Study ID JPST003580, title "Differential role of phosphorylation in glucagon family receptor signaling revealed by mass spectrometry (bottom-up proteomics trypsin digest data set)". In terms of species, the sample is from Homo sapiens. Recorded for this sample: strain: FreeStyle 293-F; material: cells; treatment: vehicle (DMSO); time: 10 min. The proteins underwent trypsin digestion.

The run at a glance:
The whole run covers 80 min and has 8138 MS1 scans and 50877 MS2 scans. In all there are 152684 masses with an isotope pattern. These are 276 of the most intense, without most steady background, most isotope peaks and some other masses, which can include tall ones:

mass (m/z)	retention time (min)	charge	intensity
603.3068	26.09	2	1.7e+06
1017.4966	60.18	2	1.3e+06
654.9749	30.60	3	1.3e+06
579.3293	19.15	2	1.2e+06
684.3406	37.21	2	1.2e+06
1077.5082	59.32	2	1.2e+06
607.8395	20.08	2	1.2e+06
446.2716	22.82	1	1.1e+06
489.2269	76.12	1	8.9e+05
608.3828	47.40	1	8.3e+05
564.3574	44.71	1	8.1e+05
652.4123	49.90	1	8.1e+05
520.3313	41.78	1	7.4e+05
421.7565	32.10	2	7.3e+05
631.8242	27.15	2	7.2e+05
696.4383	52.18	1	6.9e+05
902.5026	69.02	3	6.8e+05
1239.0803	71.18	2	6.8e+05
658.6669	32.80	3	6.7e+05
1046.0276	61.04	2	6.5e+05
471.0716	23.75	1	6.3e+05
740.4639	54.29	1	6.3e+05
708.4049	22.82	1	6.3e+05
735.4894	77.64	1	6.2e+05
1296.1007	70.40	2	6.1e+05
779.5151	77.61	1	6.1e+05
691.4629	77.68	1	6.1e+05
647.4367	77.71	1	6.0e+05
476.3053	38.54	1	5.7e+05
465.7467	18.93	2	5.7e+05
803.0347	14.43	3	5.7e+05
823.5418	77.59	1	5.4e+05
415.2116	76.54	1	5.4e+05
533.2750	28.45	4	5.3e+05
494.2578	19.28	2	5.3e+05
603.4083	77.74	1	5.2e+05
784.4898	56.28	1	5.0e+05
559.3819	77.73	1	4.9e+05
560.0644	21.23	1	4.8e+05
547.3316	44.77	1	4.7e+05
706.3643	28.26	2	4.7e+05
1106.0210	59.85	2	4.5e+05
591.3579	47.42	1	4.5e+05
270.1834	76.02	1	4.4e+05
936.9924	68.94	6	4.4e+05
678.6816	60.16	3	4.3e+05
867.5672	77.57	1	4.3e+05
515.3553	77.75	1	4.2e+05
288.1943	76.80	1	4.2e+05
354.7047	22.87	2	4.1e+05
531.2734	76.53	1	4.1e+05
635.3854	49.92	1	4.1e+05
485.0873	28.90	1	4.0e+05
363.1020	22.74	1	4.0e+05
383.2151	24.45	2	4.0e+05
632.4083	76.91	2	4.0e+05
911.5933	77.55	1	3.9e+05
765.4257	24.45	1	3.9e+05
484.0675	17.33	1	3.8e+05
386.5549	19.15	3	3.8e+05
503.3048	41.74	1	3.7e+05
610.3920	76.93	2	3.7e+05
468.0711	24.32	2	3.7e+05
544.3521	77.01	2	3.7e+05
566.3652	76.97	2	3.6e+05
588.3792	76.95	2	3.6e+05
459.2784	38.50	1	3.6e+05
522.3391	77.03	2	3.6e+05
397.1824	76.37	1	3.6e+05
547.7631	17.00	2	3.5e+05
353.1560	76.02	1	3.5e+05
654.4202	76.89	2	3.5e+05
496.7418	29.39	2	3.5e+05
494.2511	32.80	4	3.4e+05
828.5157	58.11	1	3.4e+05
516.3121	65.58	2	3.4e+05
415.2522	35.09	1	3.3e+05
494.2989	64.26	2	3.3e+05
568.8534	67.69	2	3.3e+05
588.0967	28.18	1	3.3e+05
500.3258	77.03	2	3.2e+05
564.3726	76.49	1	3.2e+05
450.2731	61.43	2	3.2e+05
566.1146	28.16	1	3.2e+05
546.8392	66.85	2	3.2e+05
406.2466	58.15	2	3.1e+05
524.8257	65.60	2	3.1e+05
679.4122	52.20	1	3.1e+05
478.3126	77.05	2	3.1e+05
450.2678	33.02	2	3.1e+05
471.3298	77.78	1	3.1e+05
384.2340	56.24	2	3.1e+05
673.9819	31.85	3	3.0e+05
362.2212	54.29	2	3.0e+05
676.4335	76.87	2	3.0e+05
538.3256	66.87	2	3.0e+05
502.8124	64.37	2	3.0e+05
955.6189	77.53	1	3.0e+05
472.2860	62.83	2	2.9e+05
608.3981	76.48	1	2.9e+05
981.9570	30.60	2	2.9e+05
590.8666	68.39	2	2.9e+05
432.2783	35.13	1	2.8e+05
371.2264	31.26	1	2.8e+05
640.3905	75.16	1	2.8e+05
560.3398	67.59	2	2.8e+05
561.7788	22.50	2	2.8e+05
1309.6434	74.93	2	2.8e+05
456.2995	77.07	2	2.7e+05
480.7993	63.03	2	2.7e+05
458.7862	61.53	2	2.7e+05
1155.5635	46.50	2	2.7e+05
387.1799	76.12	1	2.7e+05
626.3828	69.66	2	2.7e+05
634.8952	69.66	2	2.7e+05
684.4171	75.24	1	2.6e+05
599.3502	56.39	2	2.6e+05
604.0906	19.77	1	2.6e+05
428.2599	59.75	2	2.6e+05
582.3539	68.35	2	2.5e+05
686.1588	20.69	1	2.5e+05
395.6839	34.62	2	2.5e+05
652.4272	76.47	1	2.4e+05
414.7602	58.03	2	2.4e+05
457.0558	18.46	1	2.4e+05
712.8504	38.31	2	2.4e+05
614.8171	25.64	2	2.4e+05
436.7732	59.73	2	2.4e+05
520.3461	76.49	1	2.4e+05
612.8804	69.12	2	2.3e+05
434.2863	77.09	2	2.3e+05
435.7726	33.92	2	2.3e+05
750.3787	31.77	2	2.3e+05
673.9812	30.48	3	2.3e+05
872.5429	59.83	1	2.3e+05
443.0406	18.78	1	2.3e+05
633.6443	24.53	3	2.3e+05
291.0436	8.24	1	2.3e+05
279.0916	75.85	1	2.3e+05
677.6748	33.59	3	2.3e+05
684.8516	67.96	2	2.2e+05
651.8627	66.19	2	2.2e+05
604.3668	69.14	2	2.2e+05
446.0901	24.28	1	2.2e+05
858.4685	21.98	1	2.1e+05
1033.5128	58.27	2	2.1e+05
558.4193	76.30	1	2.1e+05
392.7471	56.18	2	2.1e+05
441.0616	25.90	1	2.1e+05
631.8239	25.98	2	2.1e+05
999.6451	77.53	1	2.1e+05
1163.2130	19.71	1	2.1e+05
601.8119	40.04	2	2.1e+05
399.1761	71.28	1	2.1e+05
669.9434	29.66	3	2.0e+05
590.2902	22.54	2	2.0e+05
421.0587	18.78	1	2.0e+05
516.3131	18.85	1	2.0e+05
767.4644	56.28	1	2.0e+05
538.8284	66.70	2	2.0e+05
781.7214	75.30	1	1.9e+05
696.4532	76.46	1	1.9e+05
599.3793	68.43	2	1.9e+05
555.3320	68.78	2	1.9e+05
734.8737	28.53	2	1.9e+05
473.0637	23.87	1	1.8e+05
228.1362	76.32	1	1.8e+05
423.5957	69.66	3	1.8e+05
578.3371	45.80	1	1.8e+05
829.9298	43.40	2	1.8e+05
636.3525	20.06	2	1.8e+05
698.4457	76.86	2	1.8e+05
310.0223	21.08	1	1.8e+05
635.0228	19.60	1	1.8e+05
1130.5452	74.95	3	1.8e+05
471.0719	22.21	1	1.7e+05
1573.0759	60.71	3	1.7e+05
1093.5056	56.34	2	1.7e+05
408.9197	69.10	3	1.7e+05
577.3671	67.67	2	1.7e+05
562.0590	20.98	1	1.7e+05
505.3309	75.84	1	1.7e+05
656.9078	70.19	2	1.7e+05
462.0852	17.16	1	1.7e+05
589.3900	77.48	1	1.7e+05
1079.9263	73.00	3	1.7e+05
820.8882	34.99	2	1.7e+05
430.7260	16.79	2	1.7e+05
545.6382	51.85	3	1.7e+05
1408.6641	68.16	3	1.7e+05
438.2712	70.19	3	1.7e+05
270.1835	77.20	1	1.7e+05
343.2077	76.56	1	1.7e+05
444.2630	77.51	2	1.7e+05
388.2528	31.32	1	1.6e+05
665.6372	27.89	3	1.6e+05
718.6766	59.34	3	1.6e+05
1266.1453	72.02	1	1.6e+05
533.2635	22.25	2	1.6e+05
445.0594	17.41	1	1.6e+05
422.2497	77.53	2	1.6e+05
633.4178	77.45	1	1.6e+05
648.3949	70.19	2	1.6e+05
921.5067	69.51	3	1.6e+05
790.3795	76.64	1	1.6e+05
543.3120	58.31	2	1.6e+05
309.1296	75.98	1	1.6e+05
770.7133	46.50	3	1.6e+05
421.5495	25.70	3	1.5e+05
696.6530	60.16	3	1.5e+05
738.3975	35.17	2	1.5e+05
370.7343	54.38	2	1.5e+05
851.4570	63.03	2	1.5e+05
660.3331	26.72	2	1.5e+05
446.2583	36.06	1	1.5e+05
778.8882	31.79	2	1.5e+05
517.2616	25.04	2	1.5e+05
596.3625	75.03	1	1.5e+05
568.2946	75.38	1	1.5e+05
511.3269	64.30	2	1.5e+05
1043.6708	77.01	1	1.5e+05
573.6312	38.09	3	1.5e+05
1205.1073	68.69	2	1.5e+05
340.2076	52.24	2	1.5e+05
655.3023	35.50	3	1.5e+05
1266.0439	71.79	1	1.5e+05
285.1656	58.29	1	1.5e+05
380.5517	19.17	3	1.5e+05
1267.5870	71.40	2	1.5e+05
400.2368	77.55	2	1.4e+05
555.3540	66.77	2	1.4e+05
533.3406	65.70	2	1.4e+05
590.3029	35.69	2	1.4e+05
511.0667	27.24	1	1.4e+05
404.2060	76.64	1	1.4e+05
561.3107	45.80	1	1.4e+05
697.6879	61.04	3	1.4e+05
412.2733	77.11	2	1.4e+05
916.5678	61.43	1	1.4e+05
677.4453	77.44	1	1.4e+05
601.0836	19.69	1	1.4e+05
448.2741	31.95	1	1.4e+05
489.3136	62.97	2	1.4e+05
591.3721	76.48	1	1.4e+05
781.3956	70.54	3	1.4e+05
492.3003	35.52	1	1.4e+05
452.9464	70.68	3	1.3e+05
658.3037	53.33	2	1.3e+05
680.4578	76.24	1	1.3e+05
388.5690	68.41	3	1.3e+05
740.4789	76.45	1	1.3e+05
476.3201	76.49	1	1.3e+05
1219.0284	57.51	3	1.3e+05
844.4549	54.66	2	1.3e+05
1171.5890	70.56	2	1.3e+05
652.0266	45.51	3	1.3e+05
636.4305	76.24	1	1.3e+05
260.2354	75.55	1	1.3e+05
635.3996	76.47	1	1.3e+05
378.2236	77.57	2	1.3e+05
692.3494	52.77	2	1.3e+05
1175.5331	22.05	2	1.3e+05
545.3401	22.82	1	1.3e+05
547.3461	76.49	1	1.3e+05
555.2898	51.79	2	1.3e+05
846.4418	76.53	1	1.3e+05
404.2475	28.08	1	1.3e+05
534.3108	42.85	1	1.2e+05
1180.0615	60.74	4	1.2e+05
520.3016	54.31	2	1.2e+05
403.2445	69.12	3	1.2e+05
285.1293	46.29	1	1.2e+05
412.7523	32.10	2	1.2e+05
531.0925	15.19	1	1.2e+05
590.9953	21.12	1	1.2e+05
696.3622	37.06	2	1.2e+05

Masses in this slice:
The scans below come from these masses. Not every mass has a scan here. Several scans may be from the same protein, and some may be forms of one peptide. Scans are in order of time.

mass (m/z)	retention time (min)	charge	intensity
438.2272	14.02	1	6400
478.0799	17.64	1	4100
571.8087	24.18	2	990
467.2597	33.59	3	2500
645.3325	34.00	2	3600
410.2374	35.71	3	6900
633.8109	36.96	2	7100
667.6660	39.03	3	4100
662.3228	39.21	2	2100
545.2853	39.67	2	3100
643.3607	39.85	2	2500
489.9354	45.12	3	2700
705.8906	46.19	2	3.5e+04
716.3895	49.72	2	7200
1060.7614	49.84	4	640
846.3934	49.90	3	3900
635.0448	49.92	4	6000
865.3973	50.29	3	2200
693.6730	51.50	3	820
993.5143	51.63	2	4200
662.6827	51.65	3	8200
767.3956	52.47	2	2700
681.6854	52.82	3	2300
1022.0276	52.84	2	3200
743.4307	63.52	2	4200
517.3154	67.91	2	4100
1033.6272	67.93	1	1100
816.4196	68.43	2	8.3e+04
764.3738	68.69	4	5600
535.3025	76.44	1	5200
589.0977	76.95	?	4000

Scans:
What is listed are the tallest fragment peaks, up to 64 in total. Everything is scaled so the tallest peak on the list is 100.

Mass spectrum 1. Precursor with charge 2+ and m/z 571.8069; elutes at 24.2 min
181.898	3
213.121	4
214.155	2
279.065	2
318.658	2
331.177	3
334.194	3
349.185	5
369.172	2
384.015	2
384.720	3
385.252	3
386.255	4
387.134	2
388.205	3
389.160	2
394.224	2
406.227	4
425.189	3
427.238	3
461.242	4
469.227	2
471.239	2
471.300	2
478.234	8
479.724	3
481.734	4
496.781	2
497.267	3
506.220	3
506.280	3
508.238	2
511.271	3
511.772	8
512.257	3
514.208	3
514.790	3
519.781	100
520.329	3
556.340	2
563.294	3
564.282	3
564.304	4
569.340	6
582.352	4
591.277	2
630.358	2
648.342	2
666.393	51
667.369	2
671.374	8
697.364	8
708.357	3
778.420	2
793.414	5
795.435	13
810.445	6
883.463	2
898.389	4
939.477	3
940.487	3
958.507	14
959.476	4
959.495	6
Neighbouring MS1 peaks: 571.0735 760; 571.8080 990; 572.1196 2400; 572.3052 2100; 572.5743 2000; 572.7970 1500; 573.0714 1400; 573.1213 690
Hits: unassigned

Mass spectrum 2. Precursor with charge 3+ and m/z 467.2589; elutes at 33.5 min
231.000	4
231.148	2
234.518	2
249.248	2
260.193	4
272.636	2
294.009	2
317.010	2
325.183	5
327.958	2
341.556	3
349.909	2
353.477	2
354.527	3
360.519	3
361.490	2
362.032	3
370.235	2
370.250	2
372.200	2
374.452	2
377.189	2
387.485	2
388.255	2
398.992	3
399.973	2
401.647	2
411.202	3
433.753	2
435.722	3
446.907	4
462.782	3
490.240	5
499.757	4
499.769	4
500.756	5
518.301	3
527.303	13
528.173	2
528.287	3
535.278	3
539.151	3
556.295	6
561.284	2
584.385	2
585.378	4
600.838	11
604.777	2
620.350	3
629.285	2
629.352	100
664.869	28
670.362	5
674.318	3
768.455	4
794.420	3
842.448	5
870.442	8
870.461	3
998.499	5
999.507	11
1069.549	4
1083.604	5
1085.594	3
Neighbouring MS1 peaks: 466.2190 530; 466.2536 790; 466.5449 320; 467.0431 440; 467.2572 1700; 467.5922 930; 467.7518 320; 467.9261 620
Hits: {"AAGFERPSPVQLK": "99%"}
From: Probable ATP-dependent RNA helicase DDX20 (DDX20, Q9UHI6)
Marked peaks:
260.193	y2
325.183	internal-PVQ
388.255	y3
462.782	y8++
490.240	internal-GFER
518.301	y9-H2O++
527.303	y9++
584.385	y5
600.838	y10++
620.350	y11-H2O++
629.352	y11++
664.869	y12++
768.455	y7

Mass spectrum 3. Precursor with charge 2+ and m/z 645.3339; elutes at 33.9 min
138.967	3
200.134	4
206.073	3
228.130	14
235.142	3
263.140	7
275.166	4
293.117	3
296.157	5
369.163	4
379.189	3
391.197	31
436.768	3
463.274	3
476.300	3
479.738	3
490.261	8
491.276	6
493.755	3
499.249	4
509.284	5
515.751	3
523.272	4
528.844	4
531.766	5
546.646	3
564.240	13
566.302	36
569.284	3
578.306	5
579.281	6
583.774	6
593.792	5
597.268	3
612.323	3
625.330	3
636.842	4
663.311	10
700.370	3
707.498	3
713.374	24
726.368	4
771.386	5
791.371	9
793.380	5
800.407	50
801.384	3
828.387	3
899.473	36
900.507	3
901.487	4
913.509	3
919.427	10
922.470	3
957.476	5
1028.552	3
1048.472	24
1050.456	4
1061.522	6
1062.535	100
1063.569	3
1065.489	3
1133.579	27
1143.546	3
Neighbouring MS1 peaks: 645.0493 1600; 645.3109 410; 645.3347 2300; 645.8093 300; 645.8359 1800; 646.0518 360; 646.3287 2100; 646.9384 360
Hits: {"(cam)-VAYVSFGPHAGK": "80%"}
From: Large ribosomal subunit protein eL14 (RPL14, P50914), if the peptide is right
Marked peaks:
228.130	b2
235.142	internal-YV-CO
263.140	internal-YV
391.197	b3
490.261	b4
499.249	b9-H2O++
509.284	y5
531.766	y10++
566.302	y6
713.374	y7
800.407	y8
899.473	y9
1062.535	y10
1133.579	y11
1143.546	b11

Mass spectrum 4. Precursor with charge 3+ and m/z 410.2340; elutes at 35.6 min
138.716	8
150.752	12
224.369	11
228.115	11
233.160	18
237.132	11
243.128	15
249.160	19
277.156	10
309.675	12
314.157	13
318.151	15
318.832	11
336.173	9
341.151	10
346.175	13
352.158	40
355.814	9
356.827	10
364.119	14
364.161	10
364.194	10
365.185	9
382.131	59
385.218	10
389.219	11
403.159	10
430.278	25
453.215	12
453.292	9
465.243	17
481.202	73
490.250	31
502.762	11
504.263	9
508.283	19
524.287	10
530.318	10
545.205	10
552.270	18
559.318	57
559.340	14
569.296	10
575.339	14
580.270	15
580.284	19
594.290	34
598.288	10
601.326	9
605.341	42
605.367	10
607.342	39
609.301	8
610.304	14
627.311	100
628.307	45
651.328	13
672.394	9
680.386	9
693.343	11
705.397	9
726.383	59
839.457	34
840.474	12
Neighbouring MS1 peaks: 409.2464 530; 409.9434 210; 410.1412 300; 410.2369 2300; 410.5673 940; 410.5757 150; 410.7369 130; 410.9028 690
Hits: {"IIYIVHDEVK": "90%"}
From: Proteasome subunit alpha type-3 (PSMA3, P25788)
Marked peaks:
314.157	y5++
490.250	y4
609.301	y5-H2O
627.311	y5
726.383	y6
839.457	y7

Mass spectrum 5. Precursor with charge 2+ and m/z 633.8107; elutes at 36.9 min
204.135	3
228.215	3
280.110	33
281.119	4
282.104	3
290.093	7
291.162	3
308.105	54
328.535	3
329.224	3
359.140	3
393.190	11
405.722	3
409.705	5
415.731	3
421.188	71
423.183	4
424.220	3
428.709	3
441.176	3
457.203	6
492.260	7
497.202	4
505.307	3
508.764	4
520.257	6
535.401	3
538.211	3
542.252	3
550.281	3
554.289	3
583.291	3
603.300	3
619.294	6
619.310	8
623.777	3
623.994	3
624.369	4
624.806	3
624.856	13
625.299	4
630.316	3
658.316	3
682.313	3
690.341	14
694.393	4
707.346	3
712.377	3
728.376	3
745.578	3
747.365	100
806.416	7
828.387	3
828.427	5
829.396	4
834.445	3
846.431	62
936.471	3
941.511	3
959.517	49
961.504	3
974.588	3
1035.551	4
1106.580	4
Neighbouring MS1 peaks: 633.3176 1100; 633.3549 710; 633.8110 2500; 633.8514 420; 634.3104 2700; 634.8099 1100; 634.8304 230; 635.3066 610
Hits: {"C(cam)FIVGADNVGSK": "99%"}
From: Large ribosomal subunit protein uL10 (RPLP0, P05388) (or a close relative)
Marked peaks:
280.110	a2
290.093	b2-H2O
291.162	y3
308.105	b2
393.190	a3
421.188	b3
492.260	a4
520.257	b4
619.310	y6
624.806	prec-H2O++
625.299	prec-NH3++
690.341	y7
747.365	y8
828.427	y9-H2O
829.396	y9-NH3
846.431	y9
941.511	y10-H2O
959.517	y10
1106.580	y11

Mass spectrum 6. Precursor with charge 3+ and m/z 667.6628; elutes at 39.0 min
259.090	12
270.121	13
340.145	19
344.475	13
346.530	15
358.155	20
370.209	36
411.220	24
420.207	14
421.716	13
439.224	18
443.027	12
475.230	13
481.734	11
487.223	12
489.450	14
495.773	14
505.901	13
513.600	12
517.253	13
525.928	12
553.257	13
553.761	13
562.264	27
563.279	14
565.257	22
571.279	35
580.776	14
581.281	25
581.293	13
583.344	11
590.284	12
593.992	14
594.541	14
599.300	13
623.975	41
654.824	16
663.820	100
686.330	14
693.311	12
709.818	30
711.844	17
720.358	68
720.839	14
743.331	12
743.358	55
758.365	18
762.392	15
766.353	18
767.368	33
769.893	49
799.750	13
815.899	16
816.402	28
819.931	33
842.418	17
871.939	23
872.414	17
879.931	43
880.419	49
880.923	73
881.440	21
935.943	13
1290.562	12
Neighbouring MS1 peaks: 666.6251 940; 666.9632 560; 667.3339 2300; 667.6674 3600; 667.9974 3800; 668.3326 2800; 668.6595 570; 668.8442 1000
Hits: {"LQQVLQMESHIQSTSDR isolated at M+1": "45%", "LQQ(deam)VLQMESHIQSTSDR": "15%", "LQ(deam)QVLQMESHIQSTSDR": "15%"}
From: Importin subunit beta-1 (KPNB1, Q14974), if the peptide is right
Marked peaks, taking the likeliest candidate:
370.209	b3
565.257	y5
693.311	y6
709.818	y12++
766.353	y13++
815.899	y14++
816.402	y14++ iso1
879.931	y15++
1290.562	y11

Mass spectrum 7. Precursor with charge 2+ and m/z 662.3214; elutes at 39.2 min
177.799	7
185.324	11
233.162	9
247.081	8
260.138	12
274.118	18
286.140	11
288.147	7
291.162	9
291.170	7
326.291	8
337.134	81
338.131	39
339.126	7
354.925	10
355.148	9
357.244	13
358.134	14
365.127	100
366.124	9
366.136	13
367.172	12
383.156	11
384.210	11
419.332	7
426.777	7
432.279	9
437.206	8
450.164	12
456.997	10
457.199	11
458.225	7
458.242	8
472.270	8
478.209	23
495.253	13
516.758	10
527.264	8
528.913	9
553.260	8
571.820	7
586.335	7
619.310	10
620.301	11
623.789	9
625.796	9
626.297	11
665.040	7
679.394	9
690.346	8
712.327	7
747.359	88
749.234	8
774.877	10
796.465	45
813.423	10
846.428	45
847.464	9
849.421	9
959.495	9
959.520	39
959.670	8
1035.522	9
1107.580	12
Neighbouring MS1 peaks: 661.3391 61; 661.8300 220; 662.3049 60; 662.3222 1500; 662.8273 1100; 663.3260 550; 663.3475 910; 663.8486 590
Against scan 5, the neutral mass is about 57.02 Da heavier. The peaks in common include scan 5's y3, y6, y7, y8, y9 and y10. Moved by the same mass: scan 5's b2 to 365.127, b3 to 478.209.
Hits: {"(cam)-C(cam)FIVGADNVGSK": "70%"}
From: Large ribosomal subunit protein uL10 (RPLP0, P05388) (or a close relative), if the peptide is right
Marked peaks:
291.170	y3
337.134	a2
358.134	internal-GADN
365.127	b2
478.209	b3
619.310	y6
690.346	y7
747.359	y8
846.428	y9
959.520	y10

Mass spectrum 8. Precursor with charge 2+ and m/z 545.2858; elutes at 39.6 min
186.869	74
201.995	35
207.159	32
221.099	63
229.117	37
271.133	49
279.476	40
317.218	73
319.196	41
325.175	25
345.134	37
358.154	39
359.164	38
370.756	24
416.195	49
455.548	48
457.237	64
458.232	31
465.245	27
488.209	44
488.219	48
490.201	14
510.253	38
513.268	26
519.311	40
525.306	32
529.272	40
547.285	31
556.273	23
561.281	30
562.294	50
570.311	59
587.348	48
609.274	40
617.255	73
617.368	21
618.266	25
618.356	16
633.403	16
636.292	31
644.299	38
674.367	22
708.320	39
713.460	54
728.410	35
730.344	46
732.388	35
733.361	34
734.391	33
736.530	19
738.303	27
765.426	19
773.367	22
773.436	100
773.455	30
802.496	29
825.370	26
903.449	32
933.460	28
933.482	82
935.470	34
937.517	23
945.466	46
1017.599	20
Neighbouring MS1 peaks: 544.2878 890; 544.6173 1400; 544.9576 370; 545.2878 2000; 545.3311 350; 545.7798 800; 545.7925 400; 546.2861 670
Hits: {"(cam)-VC(cam)VIDEIGK": "85%"}
From: Cancer-related nucleoside-triphosphatase (NTPCR, Q9BSD7)
Marked peaks:
317.218	y3
416.195	b3
458.232	y8-H2O++
529.272	b4
561.281	y5
644.299	b5
674.367	y6
773.436	y7
933.482	y8

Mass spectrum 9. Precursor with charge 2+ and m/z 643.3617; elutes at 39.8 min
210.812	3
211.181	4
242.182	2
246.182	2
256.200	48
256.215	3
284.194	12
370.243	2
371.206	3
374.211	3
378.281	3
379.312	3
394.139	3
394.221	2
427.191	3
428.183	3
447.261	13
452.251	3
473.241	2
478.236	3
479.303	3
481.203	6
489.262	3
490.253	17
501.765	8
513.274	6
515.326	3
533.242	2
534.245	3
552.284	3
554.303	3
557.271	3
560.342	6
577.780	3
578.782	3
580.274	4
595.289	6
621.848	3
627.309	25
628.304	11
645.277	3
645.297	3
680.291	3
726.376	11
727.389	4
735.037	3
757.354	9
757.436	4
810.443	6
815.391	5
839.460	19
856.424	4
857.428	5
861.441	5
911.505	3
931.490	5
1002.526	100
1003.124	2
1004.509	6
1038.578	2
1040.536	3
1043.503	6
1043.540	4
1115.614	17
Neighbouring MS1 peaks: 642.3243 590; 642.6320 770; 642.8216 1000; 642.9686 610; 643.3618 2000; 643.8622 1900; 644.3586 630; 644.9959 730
Compared with scan 4, this peptide measures about 57.03 Da heavier. Recurring here: that scan's y4, y5, y6 and y7.
Hits: {"(cam)-IIYIVHDEVK": "85%"}
From: Proteasome subunit alpha type-3 (PSMA3, P25788)
Marked peaks:
246.182	y2
256.200	a2
284.194	b2
447.261	b3
481.203	internal-VHDE
490.253	y4
501.765	y8++
560.342	b4
627.309	y5
726.376	y6
839.460	y7
911.505	b7
1002.526	y8
1040.536	b8
1115.614	y9

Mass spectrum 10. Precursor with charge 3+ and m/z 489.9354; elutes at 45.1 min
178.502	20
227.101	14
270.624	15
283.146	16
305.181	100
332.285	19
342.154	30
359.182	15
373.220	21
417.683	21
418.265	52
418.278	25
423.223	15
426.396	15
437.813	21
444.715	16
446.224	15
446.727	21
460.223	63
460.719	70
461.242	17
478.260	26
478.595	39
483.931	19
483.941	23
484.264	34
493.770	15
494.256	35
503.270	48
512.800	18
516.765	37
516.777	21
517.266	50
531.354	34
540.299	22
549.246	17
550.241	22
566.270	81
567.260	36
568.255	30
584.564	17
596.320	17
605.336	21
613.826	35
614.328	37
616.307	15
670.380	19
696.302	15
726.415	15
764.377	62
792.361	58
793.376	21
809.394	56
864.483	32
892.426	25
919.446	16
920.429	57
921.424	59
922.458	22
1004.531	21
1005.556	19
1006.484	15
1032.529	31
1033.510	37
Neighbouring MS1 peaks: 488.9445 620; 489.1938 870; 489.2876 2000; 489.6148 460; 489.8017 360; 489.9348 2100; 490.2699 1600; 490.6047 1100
Hits: {"QLFH(cam)PEQLITGK": "60%", "QLFHPE(cam)QLITGK": "5%", "QIFHPE(cam)QLITGK": "5%"}
From: Tubulin alpha-1A chain (TUBA1A, Q71U36) (or a close relative), if the peptide is right
Marked peaks, taking the likeliest candidate:
227.101	internal-PE
283.146	b4-H2O++
305.181	y3
342.154	internal-FH(cam)
418.265	y4
460.223	b7-H2O++
460.719	b7-NH3++
483.931	prec-H2O+++
484.264	prec-NH3+++
516.765	b8-H2O++
517.266	b8-NH3++
531.354	y5
540.299	y9++
549.246	internal-H(cam)PEQ
566.270	b4-NH3
568.255	internal-FH(cam)PE
613.826	y10++
614.328	y10++ iso1
670.380	y11++
792.361	b6-NH3
809.394	b6
919.446	b7-H2O
920.429	b7-NH3
921.424	b7-NH3 iso1
1032.529	b8-H2O
1033.510	b8-NH3

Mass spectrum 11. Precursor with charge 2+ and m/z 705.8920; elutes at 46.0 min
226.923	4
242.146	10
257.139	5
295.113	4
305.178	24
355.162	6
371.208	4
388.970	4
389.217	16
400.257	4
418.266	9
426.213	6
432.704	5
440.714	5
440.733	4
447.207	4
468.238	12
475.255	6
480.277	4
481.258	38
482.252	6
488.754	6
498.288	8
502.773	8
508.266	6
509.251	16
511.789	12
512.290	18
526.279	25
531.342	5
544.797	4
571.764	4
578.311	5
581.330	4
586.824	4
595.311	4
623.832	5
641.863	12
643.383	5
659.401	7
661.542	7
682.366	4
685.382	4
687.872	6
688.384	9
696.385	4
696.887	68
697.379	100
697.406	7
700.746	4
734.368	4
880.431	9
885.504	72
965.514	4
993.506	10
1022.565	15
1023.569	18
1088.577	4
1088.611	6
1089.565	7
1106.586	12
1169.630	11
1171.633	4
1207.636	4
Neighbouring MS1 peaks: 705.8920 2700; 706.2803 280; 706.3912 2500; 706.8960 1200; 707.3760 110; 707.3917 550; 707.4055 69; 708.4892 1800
Hits: {"QLFHPEQLITGK": "75%", "QIFHPEQLITGK": "20%"}
From: Tubulin alpha-1A chain (TUBA1A, Q71U36) (or a close relative)
Marked peaks, taking the likeliest candidate:
242.146	b2
305.178	y3
355.162	internal-PEQ
371.208	b3-H2O
389.217	b3
400.257	y4-H2O
418.266	y4
440.714	b7++
488.754	b8-NH3++
502.773	y9-H2O++
508.266	b4-H2O
509.251	b4-NH3
511.789	y9++
526.279	b4
531.342	y5
544.797	b9-H2O++
581.330	internal-PEQLI
595.311	b10-H2O++
623.832	b11-H2O++
641.863	y11++
659.401	y6
696.887	prec-H2O++
697.379	prec-NH3++
734.368	b6-H2O
880.431	b7
885.504	y8
965.514	a8
993.506	b8
1022.565	y9
1023.569	y9 iso1
1088.577	b9-H2O
1089.565	b9-NH3
1106.586	b9
1169.630	y10
1207.636	b10

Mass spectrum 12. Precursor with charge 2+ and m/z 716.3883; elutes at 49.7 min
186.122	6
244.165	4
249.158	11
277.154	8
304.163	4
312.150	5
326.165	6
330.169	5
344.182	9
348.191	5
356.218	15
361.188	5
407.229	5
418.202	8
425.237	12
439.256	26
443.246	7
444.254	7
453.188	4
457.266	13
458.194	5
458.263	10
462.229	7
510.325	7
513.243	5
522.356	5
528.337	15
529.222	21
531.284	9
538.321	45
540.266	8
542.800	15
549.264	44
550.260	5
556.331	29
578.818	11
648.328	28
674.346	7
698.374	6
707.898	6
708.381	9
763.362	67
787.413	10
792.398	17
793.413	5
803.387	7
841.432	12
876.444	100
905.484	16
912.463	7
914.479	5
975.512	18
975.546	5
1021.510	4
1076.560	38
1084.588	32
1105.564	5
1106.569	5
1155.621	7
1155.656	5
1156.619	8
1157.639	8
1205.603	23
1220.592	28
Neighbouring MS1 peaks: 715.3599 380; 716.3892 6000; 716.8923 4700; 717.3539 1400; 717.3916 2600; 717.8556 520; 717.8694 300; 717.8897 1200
Hits: {"LLETVIDVSTADR": "99%"}
From: Gem-associated protein 4 (GEMIN4, P57678)
Marked peaks:
330.169	internal-ETV
344.182	internal-LET
356.218	b3
361.188	y3
439.256	b4-H2O
457.266	b4
462.229	y4
528.337	a5
538.321	b5-H2O
549.264	y5
556.331	b5
648.328	y6
763.362	y7
876.444	y8
975.512	y9
1076.560	y10
1205.603	y11
Probable co-eluting peptide: NVDEAINFINER, 2+, precursor 717.36. Ions: y2 304.163, y3 418.202, b5 529.222, y6 792.398, y7 905.484, y9 1105.564, y10 1220.592

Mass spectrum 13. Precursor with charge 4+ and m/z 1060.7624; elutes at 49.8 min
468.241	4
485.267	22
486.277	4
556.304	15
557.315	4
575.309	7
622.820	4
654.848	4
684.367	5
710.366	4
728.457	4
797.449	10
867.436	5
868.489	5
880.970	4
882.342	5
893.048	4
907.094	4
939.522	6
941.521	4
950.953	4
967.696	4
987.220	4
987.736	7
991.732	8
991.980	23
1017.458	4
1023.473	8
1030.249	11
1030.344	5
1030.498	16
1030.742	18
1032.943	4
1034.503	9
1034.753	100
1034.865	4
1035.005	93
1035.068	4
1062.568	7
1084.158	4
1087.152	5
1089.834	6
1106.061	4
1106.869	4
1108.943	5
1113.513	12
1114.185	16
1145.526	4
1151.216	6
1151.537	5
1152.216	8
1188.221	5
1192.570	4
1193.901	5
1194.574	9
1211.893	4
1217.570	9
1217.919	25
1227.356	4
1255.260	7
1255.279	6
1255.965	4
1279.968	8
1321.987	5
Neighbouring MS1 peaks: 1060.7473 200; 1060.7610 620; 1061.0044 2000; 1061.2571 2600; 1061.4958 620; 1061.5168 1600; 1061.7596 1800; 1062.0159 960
Hits: {"TAQALAQLAAQHSQSGSTTTSSWDM(cam)GSTTQSPSLVQYDLK": "20%", "TAQALAQLAAQH(cam)SQSGSTTTSSWDMGSTTQSPSLVQYDLK": "10%", "TAQALAQLAAQHSQSGSTTTSSWD(cam)MGSTTQSPSLVQYDLK": "5%"}
From: Ubiquitin-associated protein 2-like (UBAP2L, Q14157), if the peptide is right
Marked peaks, taking the likeliest candidate:
468.241	b5-NH3
485.267	b5
556.304	b6
575.309	y10++
684.367	b7
710.366	b14++
797.449	b8
867.436	b18-H2O++
868.489	b9
939.522	b10
1062.568	y9
1194.574	y21++

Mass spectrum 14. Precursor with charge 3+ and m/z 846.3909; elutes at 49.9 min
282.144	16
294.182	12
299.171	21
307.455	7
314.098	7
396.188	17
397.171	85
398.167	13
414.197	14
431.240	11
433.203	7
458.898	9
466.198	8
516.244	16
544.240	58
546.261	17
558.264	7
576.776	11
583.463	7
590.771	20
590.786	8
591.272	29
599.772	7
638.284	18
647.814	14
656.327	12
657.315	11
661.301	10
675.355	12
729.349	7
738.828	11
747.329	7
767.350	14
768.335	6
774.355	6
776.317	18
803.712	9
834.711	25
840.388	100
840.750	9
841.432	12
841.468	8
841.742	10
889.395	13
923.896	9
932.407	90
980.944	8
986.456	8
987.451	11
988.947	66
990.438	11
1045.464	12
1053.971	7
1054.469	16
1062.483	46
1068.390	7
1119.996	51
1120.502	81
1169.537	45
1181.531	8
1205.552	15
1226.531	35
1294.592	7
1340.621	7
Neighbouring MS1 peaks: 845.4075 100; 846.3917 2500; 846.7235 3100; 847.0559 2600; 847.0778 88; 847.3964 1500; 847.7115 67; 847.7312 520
Hits: {"QAVDFLSNEGHIYSTVDDDHFK": "99%"}
From: Replication protein A 32 kDa subunit (RPA2, P15927)
Marked peaks:
282.144	b3-NH3
294.182	y2
299.171	b3
396.188	b4-H2O
397.171	b4-NH3
414.197	b4
431.240	y3
544.240	b5-NH3
546.261	y4
590.771	b11-H2O++
591.272	b11-NH3++
599.772	b11++
647.814	b12-NH3++
656.327	b12++
657.315	b6-NH3
661.301	y5
738.828	y12++
767.350	y13++
776.317	y6
840.388	prec-H2O+++
923.896	y16-NH3++
932.407	y16++
986.456	b9-H2O
987.451	b9-NH3
988.947	y17++
1045.464	y9-H2O
1053.971	b19++
1054.469	b19++ iso1
1062.483	y18++
1119.996	y19++
1120.502	y19++ iso1
1169.537	y20++
1181.531	b11-NH3
1226.531	y10
1294.592	b12-NH3

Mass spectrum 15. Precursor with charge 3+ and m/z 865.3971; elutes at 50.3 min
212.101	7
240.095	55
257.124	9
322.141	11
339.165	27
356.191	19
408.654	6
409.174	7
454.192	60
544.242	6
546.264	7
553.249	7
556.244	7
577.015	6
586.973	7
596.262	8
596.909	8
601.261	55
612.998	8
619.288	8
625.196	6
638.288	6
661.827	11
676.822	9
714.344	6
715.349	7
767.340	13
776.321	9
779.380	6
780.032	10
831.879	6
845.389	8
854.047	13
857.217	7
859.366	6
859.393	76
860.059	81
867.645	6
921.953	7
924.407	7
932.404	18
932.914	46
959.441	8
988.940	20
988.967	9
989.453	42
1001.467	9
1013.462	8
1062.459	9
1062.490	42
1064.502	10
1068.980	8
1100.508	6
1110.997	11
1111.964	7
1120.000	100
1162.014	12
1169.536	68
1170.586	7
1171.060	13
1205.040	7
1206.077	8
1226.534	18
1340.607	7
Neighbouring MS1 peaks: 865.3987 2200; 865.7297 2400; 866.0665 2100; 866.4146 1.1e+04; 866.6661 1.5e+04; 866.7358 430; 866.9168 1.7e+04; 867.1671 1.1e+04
Hits: unassigned

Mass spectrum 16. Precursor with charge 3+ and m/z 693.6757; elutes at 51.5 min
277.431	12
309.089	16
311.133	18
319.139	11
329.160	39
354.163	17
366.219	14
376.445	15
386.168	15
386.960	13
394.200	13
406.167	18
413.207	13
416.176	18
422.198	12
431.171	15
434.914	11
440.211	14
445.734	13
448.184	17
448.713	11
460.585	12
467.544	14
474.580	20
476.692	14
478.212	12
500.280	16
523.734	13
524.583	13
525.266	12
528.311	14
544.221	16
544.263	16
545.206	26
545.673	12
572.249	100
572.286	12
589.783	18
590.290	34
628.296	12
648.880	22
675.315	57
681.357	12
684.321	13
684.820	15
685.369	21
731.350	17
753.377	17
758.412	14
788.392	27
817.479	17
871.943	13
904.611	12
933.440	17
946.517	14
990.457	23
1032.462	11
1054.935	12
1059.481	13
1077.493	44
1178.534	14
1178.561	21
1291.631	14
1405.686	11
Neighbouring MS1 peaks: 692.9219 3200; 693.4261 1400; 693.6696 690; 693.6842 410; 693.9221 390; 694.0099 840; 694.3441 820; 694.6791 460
Hits: {"GRTTDGSLQNTSSE(cam)GSRLR": "35%", "FSRLPSKADTSQEIC(cam)SPR": "5%"}
From: a variant or close relative of Fragile X messenger ribonucleoprotein 1 (FMR1, Q06787), if the peptide is right
Marked peaks, taking the likeliest candidate:
525.266	y9++
675.315	b7
788.392	b8
933.440	y17++
1291.631	y11

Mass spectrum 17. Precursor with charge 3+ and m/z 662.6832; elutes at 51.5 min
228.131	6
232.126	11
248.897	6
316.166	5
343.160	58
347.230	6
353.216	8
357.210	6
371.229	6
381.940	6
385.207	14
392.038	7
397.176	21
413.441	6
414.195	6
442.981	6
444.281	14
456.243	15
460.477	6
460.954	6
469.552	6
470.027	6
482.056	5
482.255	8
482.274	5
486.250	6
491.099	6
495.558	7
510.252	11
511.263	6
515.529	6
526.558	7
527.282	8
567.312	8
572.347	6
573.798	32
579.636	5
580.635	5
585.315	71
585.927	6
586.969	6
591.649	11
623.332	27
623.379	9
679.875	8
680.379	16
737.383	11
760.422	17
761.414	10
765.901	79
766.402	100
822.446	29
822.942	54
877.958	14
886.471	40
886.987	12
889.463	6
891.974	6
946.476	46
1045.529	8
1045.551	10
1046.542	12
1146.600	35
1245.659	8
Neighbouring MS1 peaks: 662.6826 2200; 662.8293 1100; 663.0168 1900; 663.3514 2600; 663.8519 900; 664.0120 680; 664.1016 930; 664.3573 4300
Hits: {"DVQIGDIVTVGEC(cam)RPLSK": "99%"}
From: Small ribosomal subunit protein uS17 (RPS11, P62280)
Marked peaks:
343.160	b3
347.230	y3
357.210	internal-VTVG
385.207	internal-GDIV
414.195	internal-C(cam)RP
444.281	y4
456.243	b4
573.798	y10++
623.332	y11++
679.875	y12++
737.383	y13++
760.422	y6
765.901	y14++
766.402	y14++ iso1
822.446	y15++
822.942	y15++ iso1
877.958	y16-NH3++
886.471	y16++
889.463	y7
946.476	y8
1045.551	y9
1146.600	y10
1245.659	y11

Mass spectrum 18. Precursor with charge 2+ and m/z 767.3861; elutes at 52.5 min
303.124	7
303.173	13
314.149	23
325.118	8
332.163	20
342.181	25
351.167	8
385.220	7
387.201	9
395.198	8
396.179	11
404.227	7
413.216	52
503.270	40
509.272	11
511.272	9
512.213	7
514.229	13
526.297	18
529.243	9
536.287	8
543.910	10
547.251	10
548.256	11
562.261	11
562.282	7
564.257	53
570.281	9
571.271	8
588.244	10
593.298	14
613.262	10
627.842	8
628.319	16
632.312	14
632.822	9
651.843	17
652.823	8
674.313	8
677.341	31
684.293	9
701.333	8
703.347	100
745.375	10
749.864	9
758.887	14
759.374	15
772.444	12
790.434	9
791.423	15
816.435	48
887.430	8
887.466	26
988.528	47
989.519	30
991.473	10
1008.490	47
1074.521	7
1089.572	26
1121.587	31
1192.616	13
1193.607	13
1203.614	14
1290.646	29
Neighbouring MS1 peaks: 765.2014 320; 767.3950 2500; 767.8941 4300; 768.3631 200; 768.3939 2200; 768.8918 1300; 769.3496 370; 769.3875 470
Hits: {"VNQAIW(diox)LLC(cam)TGAR": "90%"}
From: Small ribosomal subunit protein uS7 (RPS5, P46782)
Marked peaks:
303.173	y3
314.149	internal-NQA
342.181	b3
385.220	a4
387.201	y4-NH3
395.198	b4-H2O
404.227	y4
413.216	b4
509.272	b5-NH3
526.297	b5
564.257	y5
651.843	y11-H2O++
677.341	y6
758.887	prec-NH3++
790.434	y7
991.473	y8-NH3
1008.490	y8
1121.587	y9
1192.616	y10

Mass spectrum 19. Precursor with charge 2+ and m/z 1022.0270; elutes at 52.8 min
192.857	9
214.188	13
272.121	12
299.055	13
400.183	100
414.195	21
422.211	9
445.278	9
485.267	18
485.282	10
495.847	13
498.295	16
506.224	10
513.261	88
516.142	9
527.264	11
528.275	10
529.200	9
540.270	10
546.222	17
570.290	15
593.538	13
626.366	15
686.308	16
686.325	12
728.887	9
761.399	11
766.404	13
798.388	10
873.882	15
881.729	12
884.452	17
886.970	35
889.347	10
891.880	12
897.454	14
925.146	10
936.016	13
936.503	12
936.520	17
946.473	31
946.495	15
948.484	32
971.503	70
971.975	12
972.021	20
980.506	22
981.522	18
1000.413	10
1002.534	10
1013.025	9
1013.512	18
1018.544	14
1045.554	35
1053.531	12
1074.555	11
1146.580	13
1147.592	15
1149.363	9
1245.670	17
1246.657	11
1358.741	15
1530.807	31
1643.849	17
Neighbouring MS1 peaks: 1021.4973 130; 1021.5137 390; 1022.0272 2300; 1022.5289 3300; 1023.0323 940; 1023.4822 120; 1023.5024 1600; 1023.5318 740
Relative to scan 17, this peptide measures about 57.01 Da heavier. Shared peaks include scan 17's y8, y9, y10 and y11. Shifted by that mass: that scan's b4 to 513.261.
Hits: {"(cam)-DVQIGDIVTVGEC(cam)RPLSK": "90%"}
From: Small ribosomal subunit protein uS17 (RPS11, P62280)
Marked peaks:
272.121	b2
400.183	b3
414.195	internal-QIGD
485.267	a4
513.261	b4
570.290	b5
728.887	y13-NH3++
798.388	b7
897.454	b8
936.016	y17++
936.520	y17++ iso1
946.473	y8
980.506	b9-H2O
1013.025	prec-H2O++
1013.512	prec-NH3++
1045.554	y9
1146.580	y10
1147.592	y10 iso1
1245.670	y11
1358.741	y12
1530.807	y14
1643.849	y15

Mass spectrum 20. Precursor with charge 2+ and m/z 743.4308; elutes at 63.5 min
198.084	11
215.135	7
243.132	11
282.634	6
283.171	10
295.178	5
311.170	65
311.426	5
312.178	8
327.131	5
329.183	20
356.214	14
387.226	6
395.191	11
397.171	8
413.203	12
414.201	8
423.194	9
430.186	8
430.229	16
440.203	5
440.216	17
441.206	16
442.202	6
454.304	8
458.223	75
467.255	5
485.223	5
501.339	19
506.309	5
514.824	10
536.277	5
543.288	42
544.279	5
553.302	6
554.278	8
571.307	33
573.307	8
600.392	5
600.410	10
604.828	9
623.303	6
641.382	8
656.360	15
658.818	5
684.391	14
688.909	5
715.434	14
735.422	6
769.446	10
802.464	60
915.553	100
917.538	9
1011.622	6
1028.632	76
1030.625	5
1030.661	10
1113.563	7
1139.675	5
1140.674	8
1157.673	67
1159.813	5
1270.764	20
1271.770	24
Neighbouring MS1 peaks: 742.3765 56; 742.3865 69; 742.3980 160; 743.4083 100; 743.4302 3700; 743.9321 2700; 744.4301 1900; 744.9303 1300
Hits: {"(cam)-GTIEILSDVQLIK": "45%"}
From: Large ribosomal subunit protein uL10 (RPLP0, P05388) (or a close relative), if the peptide is right
Marked peaks:
198.084	b2-H2O
243.132	internal-IE
311.170	b3-H2O
329.183	b3
430.229	a4
440.216	b4-H2O
454.304	internal-VQLI
458.223	b4
501.339	y4
506.309	y9-NH3++
514.824	y9++
553.302	b5-H2O
571.307	b5
600.410	y5
684.391	b6
715.434	y6
802.464	y7
915.553	y8
1028.632	y9
1113.563	b10
1139.675	y10-H2O
1157.673	y10
1270.764	y11
1271.770	y11 iso1

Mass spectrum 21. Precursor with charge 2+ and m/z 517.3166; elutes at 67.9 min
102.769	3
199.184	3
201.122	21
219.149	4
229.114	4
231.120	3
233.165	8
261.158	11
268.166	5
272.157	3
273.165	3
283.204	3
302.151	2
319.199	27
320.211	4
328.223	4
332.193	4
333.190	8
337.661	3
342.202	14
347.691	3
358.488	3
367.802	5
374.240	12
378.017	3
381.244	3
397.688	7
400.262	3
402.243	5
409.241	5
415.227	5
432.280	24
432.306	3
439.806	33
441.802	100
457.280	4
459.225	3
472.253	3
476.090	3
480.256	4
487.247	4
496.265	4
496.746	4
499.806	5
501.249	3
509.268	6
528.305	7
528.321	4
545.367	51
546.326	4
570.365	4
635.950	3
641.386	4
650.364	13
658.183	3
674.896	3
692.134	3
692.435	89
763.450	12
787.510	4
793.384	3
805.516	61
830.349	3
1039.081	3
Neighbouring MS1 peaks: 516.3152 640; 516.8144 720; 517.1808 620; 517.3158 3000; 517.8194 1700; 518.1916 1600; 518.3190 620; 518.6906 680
Hits: {"DLLFILTAK": "99%"}
From: DNA damage-binding protein 1 (DDB1, Q16531)
Marked peaks:
201.122	a2
229.114	b2
233.165	internal-LF-CO
261.158	internal-LF
319.199	y3
328.223	internal-ILT
342.202	b3
432.280	y4
545.367	y5
692.435	y6
787.510	y7-H2O
805.516	y7

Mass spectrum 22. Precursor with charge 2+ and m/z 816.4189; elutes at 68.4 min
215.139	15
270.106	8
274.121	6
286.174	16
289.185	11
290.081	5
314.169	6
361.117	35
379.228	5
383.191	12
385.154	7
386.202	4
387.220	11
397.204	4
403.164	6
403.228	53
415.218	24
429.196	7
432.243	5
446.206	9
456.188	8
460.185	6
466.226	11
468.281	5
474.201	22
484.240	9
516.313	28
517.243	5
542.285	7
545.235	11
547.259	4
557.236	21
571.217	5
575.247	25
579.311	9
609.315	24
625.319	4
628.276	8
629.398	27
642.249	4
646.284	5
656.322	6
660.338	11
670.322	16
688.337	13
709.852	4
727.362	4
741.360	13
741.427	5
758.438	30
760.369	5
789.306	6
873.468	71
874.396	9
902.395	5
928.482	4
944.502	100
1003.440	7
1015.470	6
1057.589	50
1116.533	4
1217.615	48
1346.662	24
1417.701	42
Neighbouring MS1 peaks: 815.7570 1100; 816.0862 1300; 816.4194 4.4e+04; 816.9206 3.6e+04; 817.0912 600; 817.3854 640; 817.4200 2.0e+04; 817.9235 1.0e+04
Hits: {"TIAEC(cam)LADELINAAK": "99%"}
From: Small ribosomal subunit protein uS7 (RPS5, P46782)
Marked peaks:
215.139	b2
274.121	internal-C(cam)L
286.174	b3
289.185	y3
290.081	internal-EC(cam)
314.169	internal-IAE
361.117	internal-AEC(cam)
385.154	internal-EC(cam)L-H2O
386.202	y4-NH3
397.204	b4-H2O
403.164	internal-EC(cam)L
403.228	y4
415.218	b4
429.196	internal-LADE
460.185	internal-C(cam)LAD
474.201	internal-IAEC(cam)
516.313	y5
557.236	b5-H2O
575.247	b5
609.315	y11++
629.398	y6
660.338	a6
670.322	b6-H2O
688.337	b6
741.360	b7-H2O
758.438	y7
873.468	y8
874.396	b8
944.502	y9
1003.440	b9
1057.589	y10
1116.533	b10
1217.615	y11
1346.662	y12
1417.701	y13

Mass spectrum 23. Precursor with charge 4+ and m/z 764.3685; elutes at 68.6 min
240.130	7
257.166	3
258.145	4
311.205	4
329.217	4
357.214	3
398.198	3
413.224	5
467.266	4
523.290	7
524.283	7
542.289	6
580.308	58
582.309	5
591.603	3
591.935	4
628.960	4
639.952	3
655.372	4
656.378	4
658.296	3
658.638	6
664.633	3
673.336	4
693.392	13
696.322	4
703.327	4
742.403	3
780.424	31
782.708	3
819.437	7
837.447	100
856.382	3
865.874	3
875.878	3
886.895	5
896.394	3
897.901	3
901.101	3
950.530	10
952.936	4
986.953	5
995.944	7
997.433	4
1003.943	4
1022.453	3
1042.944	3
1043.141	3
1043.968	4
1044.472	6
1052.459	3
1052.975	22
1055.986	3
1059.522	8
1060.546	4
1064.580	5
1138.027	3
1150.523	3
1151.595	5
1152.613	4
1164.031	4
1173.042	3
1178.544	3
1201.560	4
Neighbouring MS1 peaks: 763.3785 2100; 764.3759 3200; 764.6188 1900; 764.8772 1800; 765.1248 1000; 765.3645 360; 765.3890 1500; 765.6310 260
Hits: {"DGSDSLEGFVLC(cam)HSIAGGTGSGLGSYLLER": "60%"}
From: Tubulin gamma-1 chain (TUBG1, P23258) (or a close relative), if the peptide is right
Marked peaks:
258.145	internal-SGL
693.392	y5
780.424	y6
819.437	y17++
837.447	y7
950.530	y8
1043.968	b22-H2O++
1044.472	b22-H2O++ iso1
1052.975	b22++
1138.027	b24++
1151.595	y11

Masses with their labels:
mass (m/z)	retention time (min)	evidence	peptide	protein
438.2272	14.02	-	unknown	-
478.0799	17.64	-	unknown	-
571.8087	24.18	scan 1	unknown	-
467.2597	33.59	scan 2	AAGFERPSPVQLK	DDX20
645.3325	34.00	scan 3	(cam)-VAYVSFGPHAGK (uncertain)	RPL14, if the peptide is right
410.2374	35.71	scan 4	IIYIVHDEVK	PSMA3
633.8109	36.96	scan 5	C(cam)FIVGADNVGSK	RPLP0 (or a close relative)
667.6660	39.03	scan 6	LQQVLQMESHIQSTSDR isolated at M+1 (only a guess)	KPNB1, if the peptide is right
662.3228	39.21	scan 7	(cam)-C(cam)FIVGADNVGSK (uncertain)	RPLP0 (or a close relative), if the peptide is right
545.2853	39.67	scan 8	(cam)-VC(cam)VIDEIGK	NTPCR
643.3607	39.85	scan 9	(cam)-IIYIVHDEVK	PSMA3
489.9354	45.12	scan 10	QLFH(cam)PEQLITGK (uncertain)	TUBA1A (or a close relative), if the peptide is right
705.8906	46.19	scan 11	QLFHPEQLITGK (I or L uncertain)	TUBA1A (or a close relative)
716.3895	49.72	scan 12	LLETVIDVSTADR	GEMIN4
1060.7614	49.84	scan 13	TAQALAQLAAQHSQSGSTTTSSWDM(cam)GSTTQSPSLVQYDLK (only a guess)	UBAP2L, if the peptide is right
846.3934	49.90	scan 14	QAVDFLSNEGHIYSTVDDDHFK	RPA2
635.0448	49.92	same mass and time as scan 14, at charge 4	QAVDFLSNEGHIYSTVDDDHFK	RPA2
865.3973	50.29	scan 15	unknown	-
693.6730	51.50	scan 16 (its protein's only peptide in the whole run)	GRTTDGSLQNTSSE(cam)GSRLR (only a guess)	a variant or close relative of FMR1, if the peptide is right (rests on one peptide)
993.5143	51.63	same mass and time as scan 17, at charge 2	DVQIGDIVTVGEC(cam)RPLSK	RPS11
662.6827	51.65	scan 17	DVQIGDIVTVGEC(cam)RPLSK	RPS11
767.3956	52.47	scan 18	VNQAIW(diox)LLC(cam)TGAR	RPS5
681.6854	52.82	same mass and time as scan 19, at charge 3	(cam)-DVQIGDIVTVGEC(cam)RPLSK	RPS11
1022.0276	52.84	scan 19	(cam)-DVQIGDIVTVGEC(cam)RPLSK	RPS11
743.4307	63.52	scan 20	(cam)-GTIEILSDVQLIK (only a guess)	RPLP0 (or a close relative), if the peptide is right
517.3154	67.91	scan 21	DLLFILTAK	DDB1
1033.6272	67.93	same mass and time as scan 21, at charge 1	DLLFILTAK	DDB1
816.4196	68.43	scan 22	TIAEC(cam)LADELINAAK	RPS5
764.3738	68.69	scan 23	DGSDSLEGFVLC(cam)HSIAGGTGSGLGSYLLER (uncertain)	TUBG1 (or a close relative), if the peptide is right
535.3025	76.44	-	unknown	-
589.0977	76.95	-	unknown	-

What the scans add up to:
- Scans 18 and 22: 2 peptides of Small ribosomal subunit protein uS7 (RPS5, P46782). These scans cover residues 147-159 and 168-182 of its 204 residues.